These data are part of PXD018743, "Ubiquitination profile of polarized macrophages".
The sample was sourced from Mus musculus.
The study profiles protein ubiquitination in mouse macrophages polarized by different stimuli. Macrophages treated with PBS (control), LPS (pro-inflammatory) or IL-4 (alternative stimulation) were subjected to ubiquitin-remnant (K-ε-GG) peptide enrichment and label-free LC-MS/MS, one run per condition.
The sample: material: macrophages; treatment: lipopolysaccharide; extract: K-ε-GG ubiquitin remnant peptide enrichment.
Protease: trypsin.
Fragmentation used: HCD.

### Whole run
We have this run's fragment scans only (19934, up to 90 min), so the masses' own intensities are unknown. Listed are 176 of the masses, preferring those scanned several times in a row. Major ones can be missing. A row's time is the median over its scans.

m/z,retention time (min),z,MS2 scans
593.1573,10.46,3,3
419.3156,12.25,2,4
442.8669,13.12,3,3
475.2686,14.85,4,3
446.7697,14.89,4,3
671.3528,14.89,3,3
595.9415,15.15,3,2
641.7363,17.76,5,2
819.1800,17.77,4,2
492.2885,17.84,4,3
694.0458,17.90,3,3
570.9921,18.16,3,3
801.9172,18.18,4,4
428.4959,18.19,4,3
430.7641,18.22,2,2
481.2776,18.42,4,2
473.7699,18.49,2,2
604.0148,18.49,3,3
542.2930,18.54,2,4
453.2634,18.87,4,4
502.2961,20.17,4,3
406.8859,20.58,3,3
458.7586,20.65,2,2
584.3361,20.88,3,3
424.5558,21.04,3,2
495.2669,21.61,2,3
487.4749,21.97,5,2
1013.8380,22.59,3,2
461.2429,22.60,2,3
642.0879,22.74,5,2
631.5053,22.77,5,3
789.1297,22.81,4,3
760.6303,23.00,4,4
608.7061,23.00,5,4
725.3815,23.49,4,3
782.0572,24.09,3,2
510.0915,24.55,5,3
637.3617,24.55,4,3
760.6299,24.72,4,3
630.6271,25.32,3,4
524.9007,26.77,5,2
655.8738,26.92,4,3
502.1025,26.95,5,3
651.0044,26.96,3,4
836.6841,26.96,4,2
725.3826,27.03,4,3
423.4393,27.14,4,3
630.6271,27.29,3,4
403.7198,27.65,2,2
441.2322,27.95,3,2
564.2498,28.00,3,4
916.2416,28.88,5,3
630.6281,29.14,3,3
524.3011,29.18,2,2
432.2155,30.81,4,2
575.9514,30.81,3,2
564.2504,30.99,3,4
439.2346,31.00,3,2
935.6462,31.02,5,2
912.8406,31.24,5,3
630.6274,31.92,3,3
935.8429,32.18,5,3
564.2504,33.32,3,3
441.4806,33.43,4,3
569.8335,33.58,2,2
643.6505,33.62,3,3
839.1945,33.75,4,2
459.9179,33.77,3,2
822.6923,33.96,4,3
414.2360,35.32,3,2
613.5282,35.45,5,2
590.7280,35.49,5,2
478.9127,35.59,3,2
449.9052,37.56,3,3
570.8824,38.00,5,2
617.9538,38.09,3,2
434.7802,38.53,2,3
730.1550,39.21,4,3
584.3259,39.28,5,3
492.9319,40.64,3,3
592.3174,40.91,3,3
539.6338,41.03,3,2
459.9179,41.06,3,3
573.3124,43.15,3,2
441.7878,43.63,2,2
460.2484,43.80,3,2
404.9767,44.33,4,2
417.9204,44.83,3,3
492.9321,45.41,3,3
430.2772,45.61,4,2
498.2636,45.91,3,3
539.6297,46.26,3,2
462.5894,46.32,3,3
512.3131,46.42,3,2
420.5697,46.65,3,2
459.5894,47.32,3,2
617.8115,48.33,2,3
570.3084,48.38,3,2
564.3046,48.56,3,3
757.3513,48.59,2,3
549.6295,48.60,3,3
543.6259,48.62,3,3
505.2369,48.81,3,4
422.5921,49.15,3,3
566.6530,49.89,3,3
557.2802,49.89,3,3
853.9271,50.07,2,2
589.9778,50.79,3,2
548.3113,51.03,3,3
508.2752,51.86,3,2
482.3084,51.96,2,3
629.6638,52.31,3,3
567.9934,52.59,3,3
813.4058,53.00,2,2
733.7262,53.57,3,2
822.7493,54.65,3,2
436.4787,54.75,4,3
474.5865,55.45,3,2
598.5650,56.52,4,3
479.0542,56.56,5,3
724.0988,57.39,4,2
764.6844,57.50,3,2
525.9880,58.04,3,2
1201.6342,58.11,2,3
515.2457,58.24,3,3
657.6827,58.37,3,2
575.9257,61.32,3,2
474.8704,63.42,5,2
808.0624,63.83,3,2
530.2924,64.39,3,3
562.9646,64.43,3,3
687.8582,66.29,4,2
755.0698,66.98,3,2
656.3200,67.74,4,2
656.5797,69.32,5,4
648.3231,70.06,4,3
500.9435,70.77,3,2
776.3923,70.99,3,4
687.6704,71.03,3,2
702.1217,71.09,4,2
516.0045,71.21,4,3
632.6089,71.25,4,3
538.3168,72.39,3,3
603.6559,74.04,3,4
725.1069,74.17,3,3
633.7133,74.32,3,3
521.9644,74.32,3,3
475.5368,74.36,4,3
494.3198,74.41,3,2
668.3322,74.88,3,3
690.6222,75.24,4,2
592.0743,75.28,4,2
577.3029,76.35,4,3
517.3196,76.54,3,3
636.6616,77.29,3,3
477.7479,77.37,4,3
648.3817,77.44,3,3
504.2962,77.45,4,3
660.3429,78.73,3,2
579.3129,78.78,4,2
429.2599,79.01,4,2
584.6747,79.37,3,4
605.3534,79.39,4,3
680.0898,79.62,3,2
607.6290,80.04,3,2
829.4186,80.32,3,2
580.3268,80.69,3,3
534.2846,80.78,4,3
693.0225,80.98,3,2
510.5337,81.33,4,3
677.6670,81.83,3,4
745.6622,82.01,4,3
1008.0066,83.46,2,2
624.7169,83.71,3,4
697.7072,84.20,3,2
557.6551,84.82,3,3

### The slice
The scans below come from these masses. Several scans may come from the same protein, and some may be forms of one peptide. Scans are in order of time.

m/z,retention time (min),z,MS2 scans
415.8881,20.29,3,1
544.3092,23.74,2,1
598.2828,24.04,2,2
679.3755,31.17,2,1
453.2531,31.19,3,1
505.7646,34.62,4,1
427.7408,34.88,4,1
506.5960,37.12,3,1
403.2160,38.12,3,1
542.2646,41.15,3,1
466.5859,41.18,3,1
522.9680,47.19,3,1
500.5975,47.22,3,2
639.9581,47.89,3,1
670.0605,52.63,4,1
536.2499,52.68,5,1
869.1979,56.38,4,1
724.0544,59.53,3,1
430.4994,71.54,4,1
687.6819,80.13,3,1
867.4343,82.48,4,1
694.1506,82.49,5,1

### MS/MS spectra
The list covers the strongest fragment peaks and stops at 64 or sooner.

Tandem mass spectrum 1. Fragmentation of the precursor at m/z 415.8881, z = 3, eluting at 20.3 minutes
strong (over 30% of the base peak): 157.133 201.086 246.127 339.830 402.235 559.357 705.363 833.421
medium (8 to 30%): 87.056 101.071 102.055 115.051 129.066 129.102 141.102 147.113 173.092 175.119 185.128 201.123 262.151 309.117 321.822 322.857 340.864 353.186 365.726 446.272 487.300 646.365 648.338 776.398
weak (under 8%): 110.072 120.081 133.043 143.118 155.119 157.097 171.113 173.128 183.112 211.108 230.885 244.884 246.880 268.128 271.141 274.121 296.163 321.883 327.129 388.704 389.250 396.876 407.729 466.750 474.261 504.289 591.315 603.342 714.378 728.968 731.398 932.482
Peak annotations: 175.119: y1+; 262.151: y2+; 504.289: y3+; 591.315: y4+; 296.163: y4++; 648.338: y5+; 705.363: y6+; 353.186: y6++; 776.398: y7+; 388.704: y7++; 833.421: y8+; 932.482: y9+; 466.750: y9++; 185.128: b2+; 157.133: a2+; 102.055: E immonium
Shortlist:
#1 IAEVGAGGSK(gg)SR (99%)
Source protein: Transcriptional regulator protein Pur-beta (Purb, O35295)

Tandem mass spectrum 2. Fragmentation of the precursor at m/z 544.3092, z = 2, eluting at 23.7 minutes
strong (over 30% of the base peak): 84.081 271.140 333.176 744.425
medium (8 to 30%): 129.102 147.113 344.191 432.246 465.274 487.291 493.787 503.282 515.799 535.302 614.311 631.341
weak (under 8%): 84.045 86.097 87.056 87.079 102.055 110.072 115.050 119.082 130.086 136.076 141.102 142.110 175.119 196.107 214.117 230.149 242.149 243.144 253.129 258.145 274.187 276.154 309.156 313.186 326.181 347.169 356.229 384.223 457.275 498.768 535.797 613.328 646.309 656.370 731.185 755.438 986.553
Peak annotations: 147.113: y1+; 276.154: y2+; 333.176: y3+; 432.246: y4+; 503.282: y5+; 631.341: y6+; 744.425: y7+; 986.553: y8+; 493.787: y8++; 344.191: b2+; 457.275: b3+; 656.370: b5+; 755.438: b6+; 129.102: y1-H2O+; 130.086: y1-NH3+; 258.145: y2-H2O+; 613.328: y6-H2O+; 614.311: y6-NH3+; 326.181: b2-H2O+; 535.302: precursor-H2O++; 535.797: precursor-NH3++; 242.149: internal-LQ; 313.186: internal-LQA; 356.229: internal-K(gg)L; 84.045: E-H2O immonium; 84.081: K-NH3 immonium; 86.097: L/I immonium; 102.055: E immonium
Shortlist:
#1 TK(gg)LQAVGEK (99%)
Source protein: Phosphoinositide 3-kinase regulatory subunit 5 (Pik3r5, Q5SW28)

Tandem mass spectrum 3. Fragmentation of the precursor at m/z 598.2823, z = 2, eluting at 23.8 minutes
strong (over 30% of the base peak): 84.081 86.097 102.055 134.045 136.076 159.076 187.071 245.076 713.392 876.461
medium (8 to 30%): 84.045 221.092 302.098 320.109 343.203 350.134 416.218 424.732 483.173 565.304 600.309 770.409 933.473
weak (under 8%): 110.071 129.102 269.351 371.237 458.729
Peak annotations: 134.045: y1+; 320.109: y3+; 483.173: y4+; 371.237: b2+; 600.309: b4+; 713.392: b5+; 876.461: b6+; 933.473: b7+; 245.076: y2-H2O+; 302.098: y3-H2O+; 458.729: b7-NH3++; 159.076: internal-GE-CO; 187.071: internal-GE; 221.092: internal-YG; 350.134: internal-YGE; 84.045: E-H2O immonium; 84.081: K-NH3 immonium; 86.097: L/I immonium; 102.055: E immonium; 136.076: Y immonium
Shortlist:
#1 KK(gg)NDIYGED (85%)
#2 K(gg)KNDIYGED (10%)
Same sequence; the site is what is uncertain.
Source protein: Rab GDP dissociation inhibitor beta (Gdi2, Q61598)

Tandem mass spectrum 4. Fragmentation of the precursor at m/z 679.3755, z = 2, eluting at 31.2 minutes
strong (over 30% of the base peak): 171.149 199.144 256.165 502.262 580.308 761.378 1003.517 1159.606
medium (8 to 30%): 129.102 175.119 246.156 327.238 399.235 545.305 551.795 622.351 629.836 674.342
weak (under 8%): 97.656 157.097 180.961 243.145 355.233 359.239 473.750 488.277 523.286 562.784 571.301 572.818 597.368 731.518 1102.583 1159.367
Peak annotations: 175.119: y1+; 246.156: y2+; 359.239: y3+; 488.277: y4+; 545.305: y5+; 674.342: y6+; 761.378: y7+; 1003.517: y8+; 502.262: y8++; 1102.583: y9+; 551.795: y9++; 1159.606: y10+; 580.308: y10++; 629.836: y11++; 199.144: b2+; 256.165: b3+; 355.233: b4+; 597.368: b5+; 571.301: y10-H2O++; 171.149: a2+; 327.238: a4+; 129.102: internal-VG-CO; 157.097: internal-VG; 399.235: internal-GVK(gg)
Shortlist:
#1 VVGVK(gg)SEGEIAR (99%)
Source protein: Rab GDP dissociation inhibitor beta (Gdi2, Q61598)

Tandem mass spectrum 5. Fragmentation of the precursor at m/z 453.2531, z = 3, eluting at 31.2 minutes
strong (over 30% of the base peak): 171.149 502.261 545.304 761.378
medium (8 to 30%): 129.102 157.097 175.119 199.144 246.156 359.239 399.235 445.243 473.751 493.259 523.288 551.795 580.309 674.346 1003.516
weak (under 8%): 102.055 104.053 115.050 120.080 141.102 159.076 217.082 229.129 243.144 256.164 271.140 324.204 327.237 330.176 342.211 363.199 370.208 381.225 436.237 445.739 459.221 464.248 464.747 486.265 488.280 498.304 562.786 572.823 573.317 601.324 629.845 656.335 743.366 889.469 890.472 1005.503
Same neutral mass as scan 4, at another charge and at about the same time. Recurring here: that scan's y5+, y6+, y7+, y8+, y8++, y9++, y10++ and y11++.
Peak annotations: 175.119: y1+; 246.156: y2+; 359.239: y3+; 488.280: y4+; 545.304: y5+; 674.346: y6+; 761.378: y7+; 1003.516: y8+; 502.261: y8++; 551.795: y9++; 580.309: y10++; 629.845: y11++; 199.144: b2+; 256.164: b3+; 229.129: y2-NH3+; 342.211: y3-NH3+; 656.335: y6-H2O+; 743.366: y7-H2O+; 493.259: y8-H2O++; 171.149: a2+; 129.102: internal-VG-CO; 157.097: internal-VG; 217.082: internal-SE; 330.176: internal-K(gg)S; 399.235: internal-GVK(gg); 459.221: internal-K(gg)SE; 486.265: internal-GVK(gg)S; 498.304: internal-VGVK(gg); 102.055: E immonium
Shortlist:
#1 VVGVK(gg)SEGEIAR (99%)
Source protein: Rab GDP dissociation inhibitor beta (Gdi2, Q61598)

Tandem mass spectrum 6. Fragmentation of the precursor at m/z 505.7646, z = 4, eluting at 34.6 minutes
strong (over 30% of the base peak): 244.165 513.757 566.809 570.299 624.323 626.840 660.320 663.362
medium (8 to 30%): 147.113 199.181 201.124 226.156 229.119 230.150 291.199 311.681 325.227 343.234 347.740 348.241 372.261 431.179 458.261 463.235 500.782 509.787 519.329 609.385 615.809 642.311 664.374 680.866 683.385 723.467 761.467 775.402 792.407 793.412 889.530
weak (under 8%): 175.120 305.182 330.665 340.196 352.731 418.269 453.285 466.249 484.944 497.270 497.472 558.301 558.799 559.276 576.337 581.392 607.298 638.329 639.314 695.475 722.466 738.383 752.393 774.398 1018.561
Peak annotations: 147.113: y1+; 244.165: y2+; 372.261: y3+; 519.329: y4+; 761.467: y5+; 889.530: y6+; 1018.561: y7+; 509.787: y7++; 340.196: y7+++; 566.809: y8++; 624.323: y9++; 680.866: y10++; 738.383: y11++; 230.150: b2+; 343.234: b3+; 458.261: b4+; 660.320: b6+; 330.665: b6++; 226.156: y2-H2O+; 500.782: y7-H2O++; 558.301: y8-NH3++; 615.809: y9-NH3++; 325.227: b3-H2O+; 642.311: b6-H2O+; 201.124: internal-ID-CO; 229.119: internal-ID; 431.179: internal-IDSD; 558.799: y8-NH3++ 13C
Shortlist:
#1 TKIDSDLDNEQK(gg)FKPK (99%)
Source protein: T-cell-specific guanine nucleotide triphosphate-binding protein 1 (Tgtp1, Q62293)

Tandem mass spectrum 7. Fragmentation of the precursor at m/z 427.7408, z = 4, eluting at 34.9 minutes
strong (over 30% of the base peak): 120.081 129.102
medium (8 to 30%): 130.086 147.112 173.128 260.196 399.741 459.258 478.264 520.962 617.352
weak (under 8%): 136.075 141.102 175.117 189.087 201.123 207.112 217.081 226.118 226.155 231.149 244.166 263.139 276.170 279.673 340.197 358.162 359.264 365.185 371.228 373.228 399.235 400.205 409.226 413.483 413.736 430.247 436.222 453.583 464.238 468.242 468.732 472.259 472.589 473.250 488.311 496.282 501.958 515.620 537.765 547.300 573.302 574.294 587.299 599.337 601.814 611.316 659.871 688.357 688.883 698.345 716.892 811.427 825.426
Peak annotations: 147.112: y1+; 260.196: y2+; 359.264: y3+; 488.311: y4+; 617.352: y5+; 430.247: y7++; 547.300: y9++; 716.892: y11++; 478.264: y11+++; 520.962: y12+++; 276.170: b2+; 129.102: y1-H2O+; 130.086: y1-NH3+; 599.337: y5-H2O+; 473.250: b7-H2O++; 601.814: b9-H2O++; 358.162: internal-EEV; 574.294: internal-PK(gg)SF; 120.081: F immonium
Shortlist:
#1 FKPK(gg)SFNKEEVLK (50%)
#2 FK(gg)PKSFNKEEVLK (35%)
#3 FKPKSFNK(gg)EEVLK (10%)
Same sequence; the site is what is uncertain.
Source protein: T-cell-specific guanine nucleotide triphosphate-binding protein 1 (Tgtp1, Q62293)

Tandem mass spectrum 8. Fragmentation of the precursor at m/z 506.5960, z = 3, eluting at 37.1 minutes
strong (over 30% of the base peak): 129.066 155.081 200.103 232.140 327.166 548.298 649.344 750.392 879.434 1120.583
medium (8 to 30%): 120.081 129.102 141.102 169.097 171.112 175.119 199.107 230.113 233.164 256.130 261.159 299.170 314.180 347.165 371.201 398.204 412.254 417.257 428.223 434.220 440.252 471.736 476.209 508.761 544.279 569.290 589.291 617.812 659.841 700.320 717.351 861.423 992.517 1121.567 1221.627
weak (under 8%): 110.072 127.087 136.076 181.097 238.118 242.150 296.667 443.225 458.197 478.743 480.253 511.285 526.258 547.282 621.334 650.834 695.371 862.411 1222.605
Peak annotations: 175.119: y1+; 417.257: y2+; 548.298: y3+; 649.344: y4+; 750.392: y5+; 879.434: y6+; 992.517: y7+; 1120.583: y9+; 1221.627: y10+; 659.841: y11++; 129.066: b2+; 200.103: b3+; 398.204: b5+; 526.258: b7+; 861.423: y6-H2O+; 862.411: y6-NH3+; 650.834: y11-H2O++; 621.334: b8-H2O+; 141.102: internal-AP-CO; 169.097: internal-AP; 171.112: internal-PT-CO; 181.097: internal-PT-H2O; 199.107: internal-PT; 230.113: internal-TGA; 238.118: internal-PTG-H2O; 242.150: internal-GAI; 256.130: internal-PTG; 327.166: internal-APTG; 440.252: internal-PTGAI; 569.290: internal-PTGAIE
Shortlist:
#1 GAAPTGAIETTMK(gg)R (99%)
Source protein: T-cell-specific guanine nucleotide triphosphate-binding protein 1 (Tgtp1, Q62293)

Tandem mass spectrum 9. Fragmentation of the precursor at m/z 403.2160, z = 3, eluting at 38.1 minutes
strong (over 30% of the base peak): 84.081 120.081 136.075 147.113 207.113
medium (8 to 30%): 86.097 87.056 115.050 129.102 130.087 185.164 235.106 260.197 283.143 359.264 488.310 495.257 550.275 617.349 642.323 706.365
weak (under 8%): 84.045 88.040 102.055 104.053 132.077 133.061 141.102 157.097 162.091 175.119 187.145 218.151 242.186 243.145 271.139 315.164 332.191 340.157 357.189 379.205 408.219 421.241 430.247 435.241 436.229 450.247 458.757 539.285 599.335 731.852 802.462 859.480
Peak annotations: 147.113: y1+; 260.197: y2+; 359.264: y3+; 488.310: y4+; 617.349: y5+; 859.480: y6+; 430.247: y6++; 235.106: b2+; 129.102: y1-H2O+; 130.087: y1-NH3+; 242.186: y2-H2O+; 599.335: y5-H2O+; 421.241: y6-H2O++; 207.113: a2+; 357.189: internal-NK(gg); 84.045: E-H2O immonium; 84.081: K-NH3 immonium; 86.097: L/I immonium; 87.056: N immonium; 102.055: E immonium; 120.081: F immonium
Shortlist:
#1 SFNK(gg)EEVLK (99%)
Source protein: T-cell-specific guanine nucleotide triphosphate-binding protein 1 (Tgtp1, Q62293)

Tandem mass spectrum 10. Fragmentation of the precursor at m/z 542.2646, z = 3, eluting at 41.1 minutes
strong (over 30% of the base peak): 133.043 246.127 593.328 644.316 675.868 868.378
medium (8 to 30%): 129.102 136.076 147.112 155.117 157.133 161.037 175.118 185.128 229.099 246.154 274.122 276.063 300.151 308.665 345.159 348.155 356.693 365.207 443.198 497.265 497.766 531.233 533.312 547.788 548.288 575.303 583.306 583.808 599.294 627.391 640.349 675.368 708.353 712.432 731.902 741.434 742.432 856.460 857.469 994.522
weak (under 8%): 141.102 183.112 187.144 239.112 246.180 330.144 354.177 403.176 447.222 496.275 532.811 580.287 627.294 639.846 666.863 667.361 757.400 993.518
Peak annotations: 147.112: y1+; 246.180: y2+; 496.275: y4+; 593.328: y5+; 708.353: y6+; 868.378: y7+; 403.176: b2+; 531.233: b3+; 644.316: b4+; 757.400: b5+; 129.102: y1-H2O+; 627.294: b4-NH3+; 133.043: a1+; 330.144: internal-PSY-H2O; 348.155: internal-PSY; 447.222: internal-PSYV; 136.076: Y immonium
Shortlist:
#1 C(cam)K(gg)QLIC(cam)DPSYVK (99%)
Source protein: Rab GDP dissociation inhibitor beta (Gdi2, Q61598)

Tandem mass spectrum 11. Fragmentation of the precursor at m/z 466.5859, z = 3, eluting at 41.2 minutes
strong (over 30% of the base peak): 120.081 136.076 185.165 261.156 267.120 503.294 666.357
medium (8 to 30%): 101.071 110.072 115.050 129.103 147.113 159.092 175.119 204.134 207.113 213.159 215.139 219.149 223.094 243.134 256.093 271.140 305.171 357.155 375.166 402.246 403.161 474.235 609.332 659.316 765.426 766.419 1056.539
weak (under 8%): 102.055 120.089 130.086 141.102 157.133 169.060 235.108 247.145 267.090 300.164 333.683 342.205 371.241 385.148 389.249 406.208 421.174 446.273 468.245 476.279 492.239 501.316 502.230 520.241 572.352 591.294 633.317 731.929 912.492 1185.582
Peak annotations: 147.113: y1+; 204.134: y2+; 261.156: y3+; 503.294: y4+; 666.357: y5+; 333.683: y5++; 765.426: y6+; 912.492: y7+; 1056.539: y9+; 1185.582: y10+; 213.159: b2+; 342.205: b3+; 633.317: b6+; 129.103: y1-H2O+; 130.086: y1-NH3+; 468.245: b5-H2O+; 185.165: a2+; 115.050: internal-GG; 207.113: internal-SF-CO; 215.139: internal-IE-CO; 219.149: internal-FV-CO; 235.108: internal-SF; 243.134: internal-IE; 247.145: internal-FV; 406.208: internal-YK(gg); 421.174: internal-EGSF; 102.055: E immonium; 120.081: F immonium; 136.076: Y immonium
Shortlist:
#1 VIEGSFVYK(gg)GGK (99%)
Source protein: Rab GDP dissociation inhibitor beta (Gdi2, Q61598)

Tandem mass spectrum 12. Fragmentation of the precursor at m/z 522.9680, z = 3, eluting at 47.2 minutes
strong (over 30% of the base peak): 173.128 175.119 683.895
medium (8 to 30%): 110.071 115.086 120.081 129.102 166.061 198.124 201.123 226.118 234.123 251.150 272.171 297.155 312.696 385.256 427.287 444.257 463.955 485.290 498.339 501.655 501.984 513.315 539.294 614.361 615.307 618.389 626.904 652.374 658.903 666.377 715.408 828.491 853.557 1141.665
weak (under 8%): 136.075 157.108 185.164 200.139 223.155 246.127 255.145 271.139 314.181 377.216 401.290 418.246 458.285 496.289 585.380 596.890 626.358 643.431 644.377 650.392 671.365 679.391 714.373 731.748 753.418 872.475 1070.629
Peak annotations: 175.119: y1+; 272.171: y2+; 385.256: y3+; 513.315: y4+; 614.361: y5+; 715.408: y6+; 828.491: y7+; 1070.629: y8+; 1141.665: y9+; 683.895: y11++; 201.123: b2+; 157.108: y1-H2O+; 255.145: y2-NH3+; 496.289: y4-NH3+; 626.358: y10-H2O++; 173.128: a2+; 198.124: internal-PQ-CO; 226.118: internal-PQ; 297.155: internal-PQA; 314.181: internal-AK(gg); 539.294: internal-PQAK(gg); 652.374: internal-PQAK(gg)L; 753.418: internal-PQAK(gg)LT
Shortlist:
#1 SLPQAK(gg)LTTQLPR (99%)
Source protein: Phosphoinositide 3-kinase regulatory subunit 5 (Pik3r5, Q5SW28)

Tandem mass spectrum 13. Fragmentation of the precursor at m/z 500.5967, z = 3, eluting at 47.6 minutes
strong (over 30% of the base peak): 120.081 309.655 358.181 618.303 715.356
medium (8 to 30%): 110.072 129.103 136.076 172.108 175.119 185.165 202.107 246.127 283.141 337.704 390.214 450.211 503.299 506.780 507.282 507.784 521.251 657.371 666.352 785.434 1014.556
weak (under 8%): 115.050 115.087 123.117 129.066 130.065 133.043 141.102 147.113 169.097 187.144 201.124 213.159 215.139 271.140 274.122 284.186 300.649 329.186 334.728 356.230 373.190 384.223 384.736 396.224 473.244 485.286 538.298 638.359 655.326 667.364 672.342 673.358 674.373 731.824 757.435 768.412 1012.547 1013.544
Peak annotations: 175.119: y1+; 450.211: y4+; 521.251: y5+; 618.303: y6+; 309.655: y6++; 715.356: y7+; 358.181: y7++; 390.214: b2+; 503.299: b3+; 657.371: b5+; 329.186: b5++; 785.434: b6+; 300.649: y6-H2O++; 373.190: b2-NH3+; 485.286: b3-H2O+; 757.435: a6+; 141.102: internal-PA-CO; 169.097: internal-PA; 283.141: internal-PGQ; 356.230: internal-K(gg)L; 396.224: internal-LPGQ; 120.081: F immonium
Shortlist:
#1 FK(gg)LPGQPPASMGR (99%)
Source protein: Rab GDP dissociation inhibitor beta (Gdi2, Q61598)

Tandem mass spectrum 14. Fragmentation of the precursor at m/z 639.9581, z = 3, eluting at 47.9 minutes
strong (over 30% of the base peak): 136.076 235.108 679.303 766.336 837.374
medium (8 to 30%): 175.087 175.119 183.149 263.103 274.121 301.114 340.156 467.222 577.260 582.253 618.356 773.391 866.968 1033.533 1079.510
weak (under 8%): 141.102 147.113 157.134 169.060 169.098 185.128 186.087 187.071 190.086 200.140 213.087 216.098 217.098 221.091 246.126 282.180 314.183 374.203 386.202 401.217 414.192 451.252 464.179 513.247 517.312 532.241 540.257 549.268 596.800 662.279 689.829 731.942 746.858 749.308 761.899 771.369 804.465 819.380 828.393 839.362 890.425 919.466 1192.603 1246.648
Peak annotations: 175.119: y1+; 467.222: y3+; 582.253: y4+; 679.303: y5+; 340.156: y5++; 766.336: y6+; 837.374: y7+; 1079.510: y8+; 540.257: y8++; 1192.603: y9+; 596.800: y9++; 746.858: y12++; 828.393: y13++; 263.103: b2+; 839.362: b7+; 662.279: y5-NH3+; 749.308: y6-NH3+; 819.380: y13-H2O++; 532.241: b8-H2O++; 235.108: a2+; 169.060: internal-GE-H2O; 187.071: internal-GE; 213.087: internal-PD; 221.091: internal-YG; 301.114: internal-GEN; 314.183: internal-K(gg)A; 401.217: internal-K(gg)AS; 464.179: internal-YGEN; 136.076: Y immonium
Shortlist:
#1 DFYGENIK(gg)ASPDYER (99%)
Source protein: Aldehyde dehydrogenase family 3 member A2 (Aldh3a2, P47740)

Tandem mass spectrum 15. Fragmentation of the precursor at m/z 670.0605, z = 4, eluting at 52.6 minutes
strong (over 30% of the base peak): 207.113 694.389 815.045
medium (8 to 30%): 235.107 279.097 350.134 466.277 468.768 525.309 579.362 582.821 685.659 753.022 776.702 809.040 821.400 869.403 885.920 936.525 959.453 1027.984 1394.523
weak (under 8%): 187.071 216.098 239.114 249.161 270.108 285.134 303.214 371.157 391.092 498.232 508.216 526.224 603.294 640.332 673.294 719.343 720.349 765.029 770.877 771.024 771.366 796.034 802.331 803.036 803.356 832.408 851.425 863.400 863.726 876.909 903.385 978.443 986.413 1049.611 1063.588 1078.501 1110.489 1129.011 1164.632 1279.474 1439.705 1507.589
Peak annotations: 303.214: y2+; 466.277: y3+; 579.362: y4+; 694.389: y5+; 936.525: y6+; 468.768: y6++; 1049.611: y7+; 525.309: y7++; 1164.632: y8+; 582.821: y8++; 640.332: y9++; 1439.705: y10+; 720.349: y10++; 770.877: y11++; 821.400: y12++; 885.920: y13++; 959.453: y14++; 1027.984: y15++; 685.659: y15+++; 1078.501: y16++; 719.343: y16+++; 753.022: y17+++; 776.702: y18+++; 815.045: y19+++; 869.403: y20+++; 235.107: b2+; 350.134: b3+; 876.909: y13-H2O++; 207.113: a2+; 187.071: internal-DA; 239.114: internal-TH; 279.097: internal-YD; 285.134: internal-HF; 391.092: internal-C(cam)DD
Shortlist:
#1 AYDATTHFETTC(cam)DDIK(gg)DIYKR (99%)
Source protein: Rab GDP dissociation inhibitor beta (Gdi2, Q61598)

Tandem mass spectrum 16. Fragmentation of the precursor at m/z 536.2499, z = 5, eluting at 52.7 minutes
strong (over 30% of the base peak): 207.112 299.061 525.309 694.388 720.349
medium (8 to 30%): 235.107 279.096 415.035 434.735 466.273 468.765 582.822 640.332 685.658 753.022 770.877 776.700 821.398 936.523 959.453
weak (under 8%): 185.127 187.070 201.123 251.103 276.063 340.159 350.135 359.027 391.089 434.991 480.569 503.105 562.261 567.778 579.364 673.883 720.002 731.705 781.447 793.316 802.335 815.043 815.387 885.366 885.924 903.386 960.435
The same neutral mass as scan 15, at another charge and at about the same time. The peaks in common include scan 15's y11++, y12++, y13++, y14++, y15+++, y17+++, y18+++ and y19+++.
Peak annotations: 466.273: y3+; 579.364: y4+; 694.388: y5+; 936.523: y6+; 468.765: y6++; 525.309: y7++; 582.822: y8++; 640.332: y9++; 720.349: y10++; 480.569: y10+++; 770.877: y11++; 821.398: y12++; 885.924: y13++; 959.453: y14++; 685.658: y15+++; 753.022: y17+++; 776.700: y18+++; 815.043: y19+++; 235.107: b2+; 350.135: b3+; 207.112: a2+; 187.070: internal-DA; 251.103: internal-YD-CO; 276.063: internal-C(cam)D; 279.096: internal-YD; 340.159: internal-TTH; 391.089: internal-C(cam)DD
Shortlist:
#1 AYDATTHFETTC(cam)DDIK(gg)DIYKR (99%)
Source protein: Rab GDP dissociation inhibitor beta (Gdi2, Q61598)

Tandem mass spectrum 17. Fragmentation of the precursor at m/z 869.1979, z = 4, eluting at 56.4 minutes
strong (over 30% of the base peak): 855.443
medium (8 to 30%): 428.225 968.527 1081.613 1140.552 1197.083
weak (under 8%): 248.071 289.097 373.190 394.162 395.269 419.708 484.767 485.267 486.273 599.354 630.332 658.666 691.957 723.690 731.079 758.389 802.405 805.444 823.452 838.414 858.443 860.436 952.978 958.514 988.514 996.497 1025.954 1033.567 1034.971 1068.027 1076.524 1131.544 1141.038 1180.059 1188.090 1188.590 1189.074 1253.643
Peak annotations: 630.332: y5+; 758.389: y6+; 855.443: y7+; 428.225: y7++; 968.527: y8+; 484.767: y8++; 1081.613: y9+; 373.190: b3+; 486.273: b4+; 599.354: b5+; 823.452: b7+; 1033.567: b9+; 860.436: b14++; 952.978: b16++; 996.497: b17++; 1076.524: b18++; 1140.552: b19++; 1197.083: b20++; 1253.643: b21++; 838.414: y7-NH3+; 419.708: y7-NH3++; 805.444: b7-H2O+; 1131.544: b19-H2O++; 1188.090: b20-H2O++; 1188.590: b20-NH3++; 248.071: internal-SC(cam); 289.097: internal-C(cam)Q; 485.267: y8++ 13C
Shortlist:
#1 VIC(cam)ILSHPIK(gg)NTNDANSC(cam)QIIIPQNQVNR (99%)
Source protein: Rab GDP dissociation inhibitor beta (Gdi2, Q61598)

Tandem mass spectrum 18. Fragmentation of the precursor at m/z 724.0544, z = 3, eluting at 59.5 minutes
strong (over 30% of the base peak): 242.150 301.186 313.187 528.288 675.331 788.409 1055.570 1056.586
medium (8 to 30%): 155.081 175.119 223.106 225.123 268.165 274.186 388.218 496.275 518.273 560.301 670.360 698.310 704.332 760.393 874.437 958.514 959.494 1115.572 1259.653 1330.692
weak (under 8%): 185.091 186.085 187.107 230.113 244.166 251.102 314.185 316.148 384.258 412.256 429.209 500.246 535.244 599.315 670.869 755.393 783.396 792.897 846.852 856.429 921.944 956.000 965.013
Peak annotations: 301.186: y3+; 388.218: y4+; 560.301: y6+; 675.331: y7+; 788.409: y8+; 958.514: y10+; 1055.570: y11+; 528.288: y11++; 1259.653: y13+; 1330.692: y14+; 965.013: y19++; 242.150: b2+; 313.187: b3+; 412.256: b4+; 1115.572: b10+; 187.107: y2-NH3+; 956.000: y19-H2O++; 225.123: b2-NH3+; 384.258: a4+; 155.081: internal-PG; 185.091: internal-SP; 268.165: internal-PGI; 429.209: internal-GEK(gg); 496.275: internal-PGILD; 500.246: internal-GEK(gg)A; 518.273: internal-K(gg)AGF
Shortlist:
#1 LQAVGEK(gg)AGFPGILDTASPGK (99%)
Source protein: Phosphoinositide 3-kinase regulatory subunit 5 (Pik3r5, Q5SW28)

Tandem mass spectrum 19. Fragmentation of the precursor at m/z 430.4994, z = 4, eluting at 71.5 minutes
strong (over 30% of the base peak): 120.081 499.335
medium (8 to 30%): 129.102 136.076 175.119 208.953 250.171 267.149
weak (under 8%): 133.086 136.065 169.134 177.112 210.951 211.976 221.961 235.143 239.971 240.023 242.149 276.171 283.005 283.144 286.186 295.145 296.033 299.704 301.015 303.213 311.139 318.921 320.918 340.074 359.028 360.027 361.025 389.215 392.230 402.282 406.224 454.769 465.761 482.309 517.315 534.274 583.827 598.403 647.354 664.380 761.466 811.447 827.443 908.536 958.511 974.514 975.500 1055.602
Peak annotations: 175.119: y1+; 303.213: y2+; 402.282: y3+; 499.335: y4+; 250.171: y4++; 598.403: y5+; 299.704: y5++; 761.466: y6+; 908.536: y7+; 454.769: y7++; 1055.602: y8+; 295.145: b2+; 664.380: b5+; 811.447: b6+; 406.224: b6++; 958.511: b7+; 286.186: y2-NH3+; 482.309: y4-NH3+; 583.827: y9-NH3++; 647.354: b5-NH3+; 267.149: a2+; 242.149: internal-LQ; 276.171: internal-FK; 283.144: internal-FY-CO; 311.139: internal-FY; 389.215: internal-LQF; 517.315: internal-FKLQ; 120.081: F immonium; 136.076: Y immonium
Shortlist:
#1 FFKLQFFYVPVKR (99%)
Source protein: Phosphoinositide 3-kinase regulatory subunit 5 (Pik3r5, Q5SW28)

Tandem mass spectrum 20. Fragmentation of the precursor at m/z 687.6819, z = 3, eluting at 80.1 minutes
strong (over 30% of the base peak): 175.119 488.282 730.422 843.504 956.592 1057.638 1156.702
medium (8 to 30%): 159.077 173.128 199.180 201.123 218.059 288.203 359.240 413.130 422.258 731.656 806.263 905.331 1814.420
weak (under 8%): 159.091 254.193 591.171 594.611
Peak annotations: 175.119: y1+; 288.203: y2+; 359.240: y3+; 488.282: y4+; 730.422: y5+; 843.504: y6+; 422.258: y6++; 956.592: y7+; 1057.638: y8+; 1156.702: y9+; 159.077: b2+; 806.263: b8+; 905.331: b9+; 173.128: internal-VT-CO; 201.123: internal-VT; 218.059: internal-GC(cam)
Shortlist:
#1 ASGC(cam)EGEDVVTLLK(gg)EAIR (99%)
Source protein: Hexokinase-2 (Hk2, O08528)

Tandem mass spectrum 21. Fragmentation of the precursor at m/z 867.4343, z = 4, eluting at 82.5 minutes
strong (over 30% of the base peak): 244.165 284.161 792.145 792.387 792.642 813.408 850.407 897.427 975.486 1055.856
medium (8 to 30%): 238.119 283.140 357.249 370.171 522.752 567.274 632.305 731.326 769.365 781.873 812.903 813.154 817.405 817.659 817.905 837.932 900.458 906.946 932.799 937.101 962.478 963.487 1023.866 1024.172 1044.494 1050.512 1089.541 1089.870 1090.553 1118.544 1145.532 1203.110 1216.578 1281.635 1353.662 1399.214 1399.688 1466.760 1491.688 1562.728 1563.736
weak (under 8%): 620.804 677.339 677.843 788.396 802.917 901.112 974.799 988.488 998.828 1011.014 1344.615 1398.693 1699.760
Peak annotations: 244.165: y2+; 357.249: y3+; 632.305: y5+; 769.365: y6+; 897.427: y8+; 1044.494: y9+; 522.752: y9++; 1145.532: y10+; 1216.578: y11+; 1344.615: y12+; 1491.688: y13+; 1562.728: y14+; 781.873: y14++; 850.407: y15++; 567.274: y15+++; 906.946: y16++; 963.487: y17++; 1281.635: y23++; 900.458: y24+++; 1398.693: y25++; 932.799: y25+++; 1055.856: y29+++; 792.145: y29++++; 1089.541: y30+++; 817.405: y30++++; 1118.544: y31+++; 962.478: b10+; 1011.014: y18-H2O++; 284.161: b3-H2O+; 1203.110: b23-H2O++; 283.140: internal-PGQ; 370.171: internal-PGQS; 817.659: y30++++ 13C; 817.905: y30++++ 13C2; 1089.870: y30+++ 13C; 1563.736: y14+ 13C
Shortlist:
#1 LSTPGQSPHGTYTTLLLHAFQATFGAHC(cam)DLPK (99%)
Source protein: Phosphoinositide 3-kinase regulatory subunit 5 (Pik3r5, Q5SW28)

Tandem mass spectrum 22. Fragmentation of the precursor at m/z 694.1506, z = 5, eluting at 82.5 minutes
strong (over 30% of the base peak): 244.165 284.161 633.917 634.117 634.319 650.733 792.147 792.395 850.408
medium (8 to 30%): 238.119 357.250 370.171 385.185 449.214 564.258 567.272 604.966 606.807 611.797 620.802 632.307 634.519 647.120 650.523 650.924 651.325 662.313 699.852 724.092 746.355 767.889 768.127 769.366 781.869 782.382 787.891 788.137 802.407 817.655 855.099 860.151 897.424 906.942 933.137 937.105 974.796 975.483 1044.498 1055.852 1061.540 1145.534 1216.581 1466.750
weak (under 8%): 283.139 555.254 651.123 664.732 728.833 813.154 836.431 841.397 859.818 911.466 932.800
The same neutral mass as scan 21, at another charge and at about the same time. Recurring here: that scan's y10+, y11+, y14++, y15++, y15+++, y16++, y25+++ and y29+++.
Peak annotations: 244.165: y2+; 357.250: y3+; 632.307: y5+; 769.366: y6+; 385.185: y6++; 897.424: y8+; 449.214: y8++; 1044.498: y9+; 1145.534: y10+; 1216.581: y11+; 746.355: y13++; 781.869: y14++; 850.408: y15++; 567.272: y15+++; 906.942: y16++; 604.966: y16+++; 932.800: y25+++; 1055.852: y29+++; 633.917: y29^5; 841.397: y15-H2O++; 1061.540: y19-H2O++; 284.161: b3-H2O+; 283.139: internal-PGQ; 370.171: internal-PGQS; 634.117: y29^5 13C; 634.319: y29^5 13C2; 634.519: y29^5 13C3; 933.137: y25+++ 13C
Shortlist:
#1 LSTPGQSPHGTYTTLLLHAFQATFGAHC(cam)DLPK (90%)
Source protein: Phosphoinositide 3-kinase regulatory subunit 5 (Pik3r5, Q5SW28)

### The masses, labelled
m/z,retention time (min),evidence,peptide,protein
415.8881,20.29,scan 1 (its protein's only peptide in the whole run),IAEVGAGGSK(gg)SR,Purb (rests on one peptide)
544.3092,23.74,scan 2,TK(gg)LQAVGEK,Pik3r5
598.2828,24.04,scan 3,KK(gg)NDIYGED (site uncertain),Gdi2
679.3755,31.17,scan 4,VVGVK(gg)SEGEIAR,Gdi2
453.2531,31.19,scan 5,VVGVK(gg)SEGEIAR,Gdi2
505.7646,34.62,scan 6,TKIDSDLDNEQK(gg)FKPK,Tgtp1
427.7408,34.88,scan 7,FKPK(gg)SFNKEEVLK (site uncertain),Tgtp1
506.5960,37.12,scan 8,GAAPTGAIETTMK(gg)R,Tgtp1
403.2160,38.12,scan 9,SFNK(gg)EEVLK,Tgtp1
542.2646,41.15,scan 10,C(cam)K(gg)QLIC(cam)DPSYVK,Gdi2
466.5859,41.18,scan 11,VIEGSFVYK(gg)GGK,Gdi2
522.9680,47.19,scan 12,SLPQAK(gg)LTTQLPR,Pik3r5
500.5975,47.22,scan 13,FK(gg)LPGQPPASMGR,Gdi2
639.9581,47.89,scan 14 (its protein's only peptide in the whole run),DFYGENIK(gg)ASPDYER,Aldh3a2 (rests on one peptide)
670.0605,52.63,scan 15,AYDATTHFETTC(cam)DDIK(gg)DIYKR,Gdi2
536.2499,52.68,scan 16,AYDATTHFETTC(cam)DDIK(gg)DIYKR,Gdi2
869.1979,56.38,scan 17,VIC(cam)ILSHPIK(gg)NTNDANSC(cam)QIIIPQNQVNR,Gdi2
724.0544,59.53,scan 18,LQAVGEK(gg)AGFPGILDTASPGK,Pik3r5
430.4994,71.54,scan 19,FFKLQFFYVPVKR,Pik3r5
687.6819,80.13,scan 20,ASGC(cam)EGEDVVTLLK(gg)EAIR,Hk2
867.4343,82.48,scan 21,LSTPGQSPHGTYTTLLLHAFQATFGAHC(cam)DLPK,Pik3r5
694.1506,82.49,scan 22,LSTPGQSPHGTYTTLLLHAFQATFGAHC(cam)DLPK,Pik3r5

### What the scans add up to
- Scans 2, 12, 18, 19, 21 and 22: 5 peptides of Phosphoinositide 3-kinase regulatory subunit 5 (Pik3r5, Q5SW28). These scans cover residues 182-213, 255-277, 471-483 and 544-556 of its 871 residues.
- Scans 3, 4, 5, 10, 11, 13, 15, 16 and 17: 7 peptides of Rab GDP dissociation inhibitor beta (Gdi2, Q61598). These scans cover residues 56-68, 104-115, 265-288, 300-328, 403-423 and 437-445 of its 445 residues.
- Scans 6, 7, 8 and 9: 4 peptides of T-cell-specific guanine nucleotide triphosphate-binding protein 1 (Tgtp1, Q62293). These scans cover residues 85-98 and 170-194 of its 415 residues.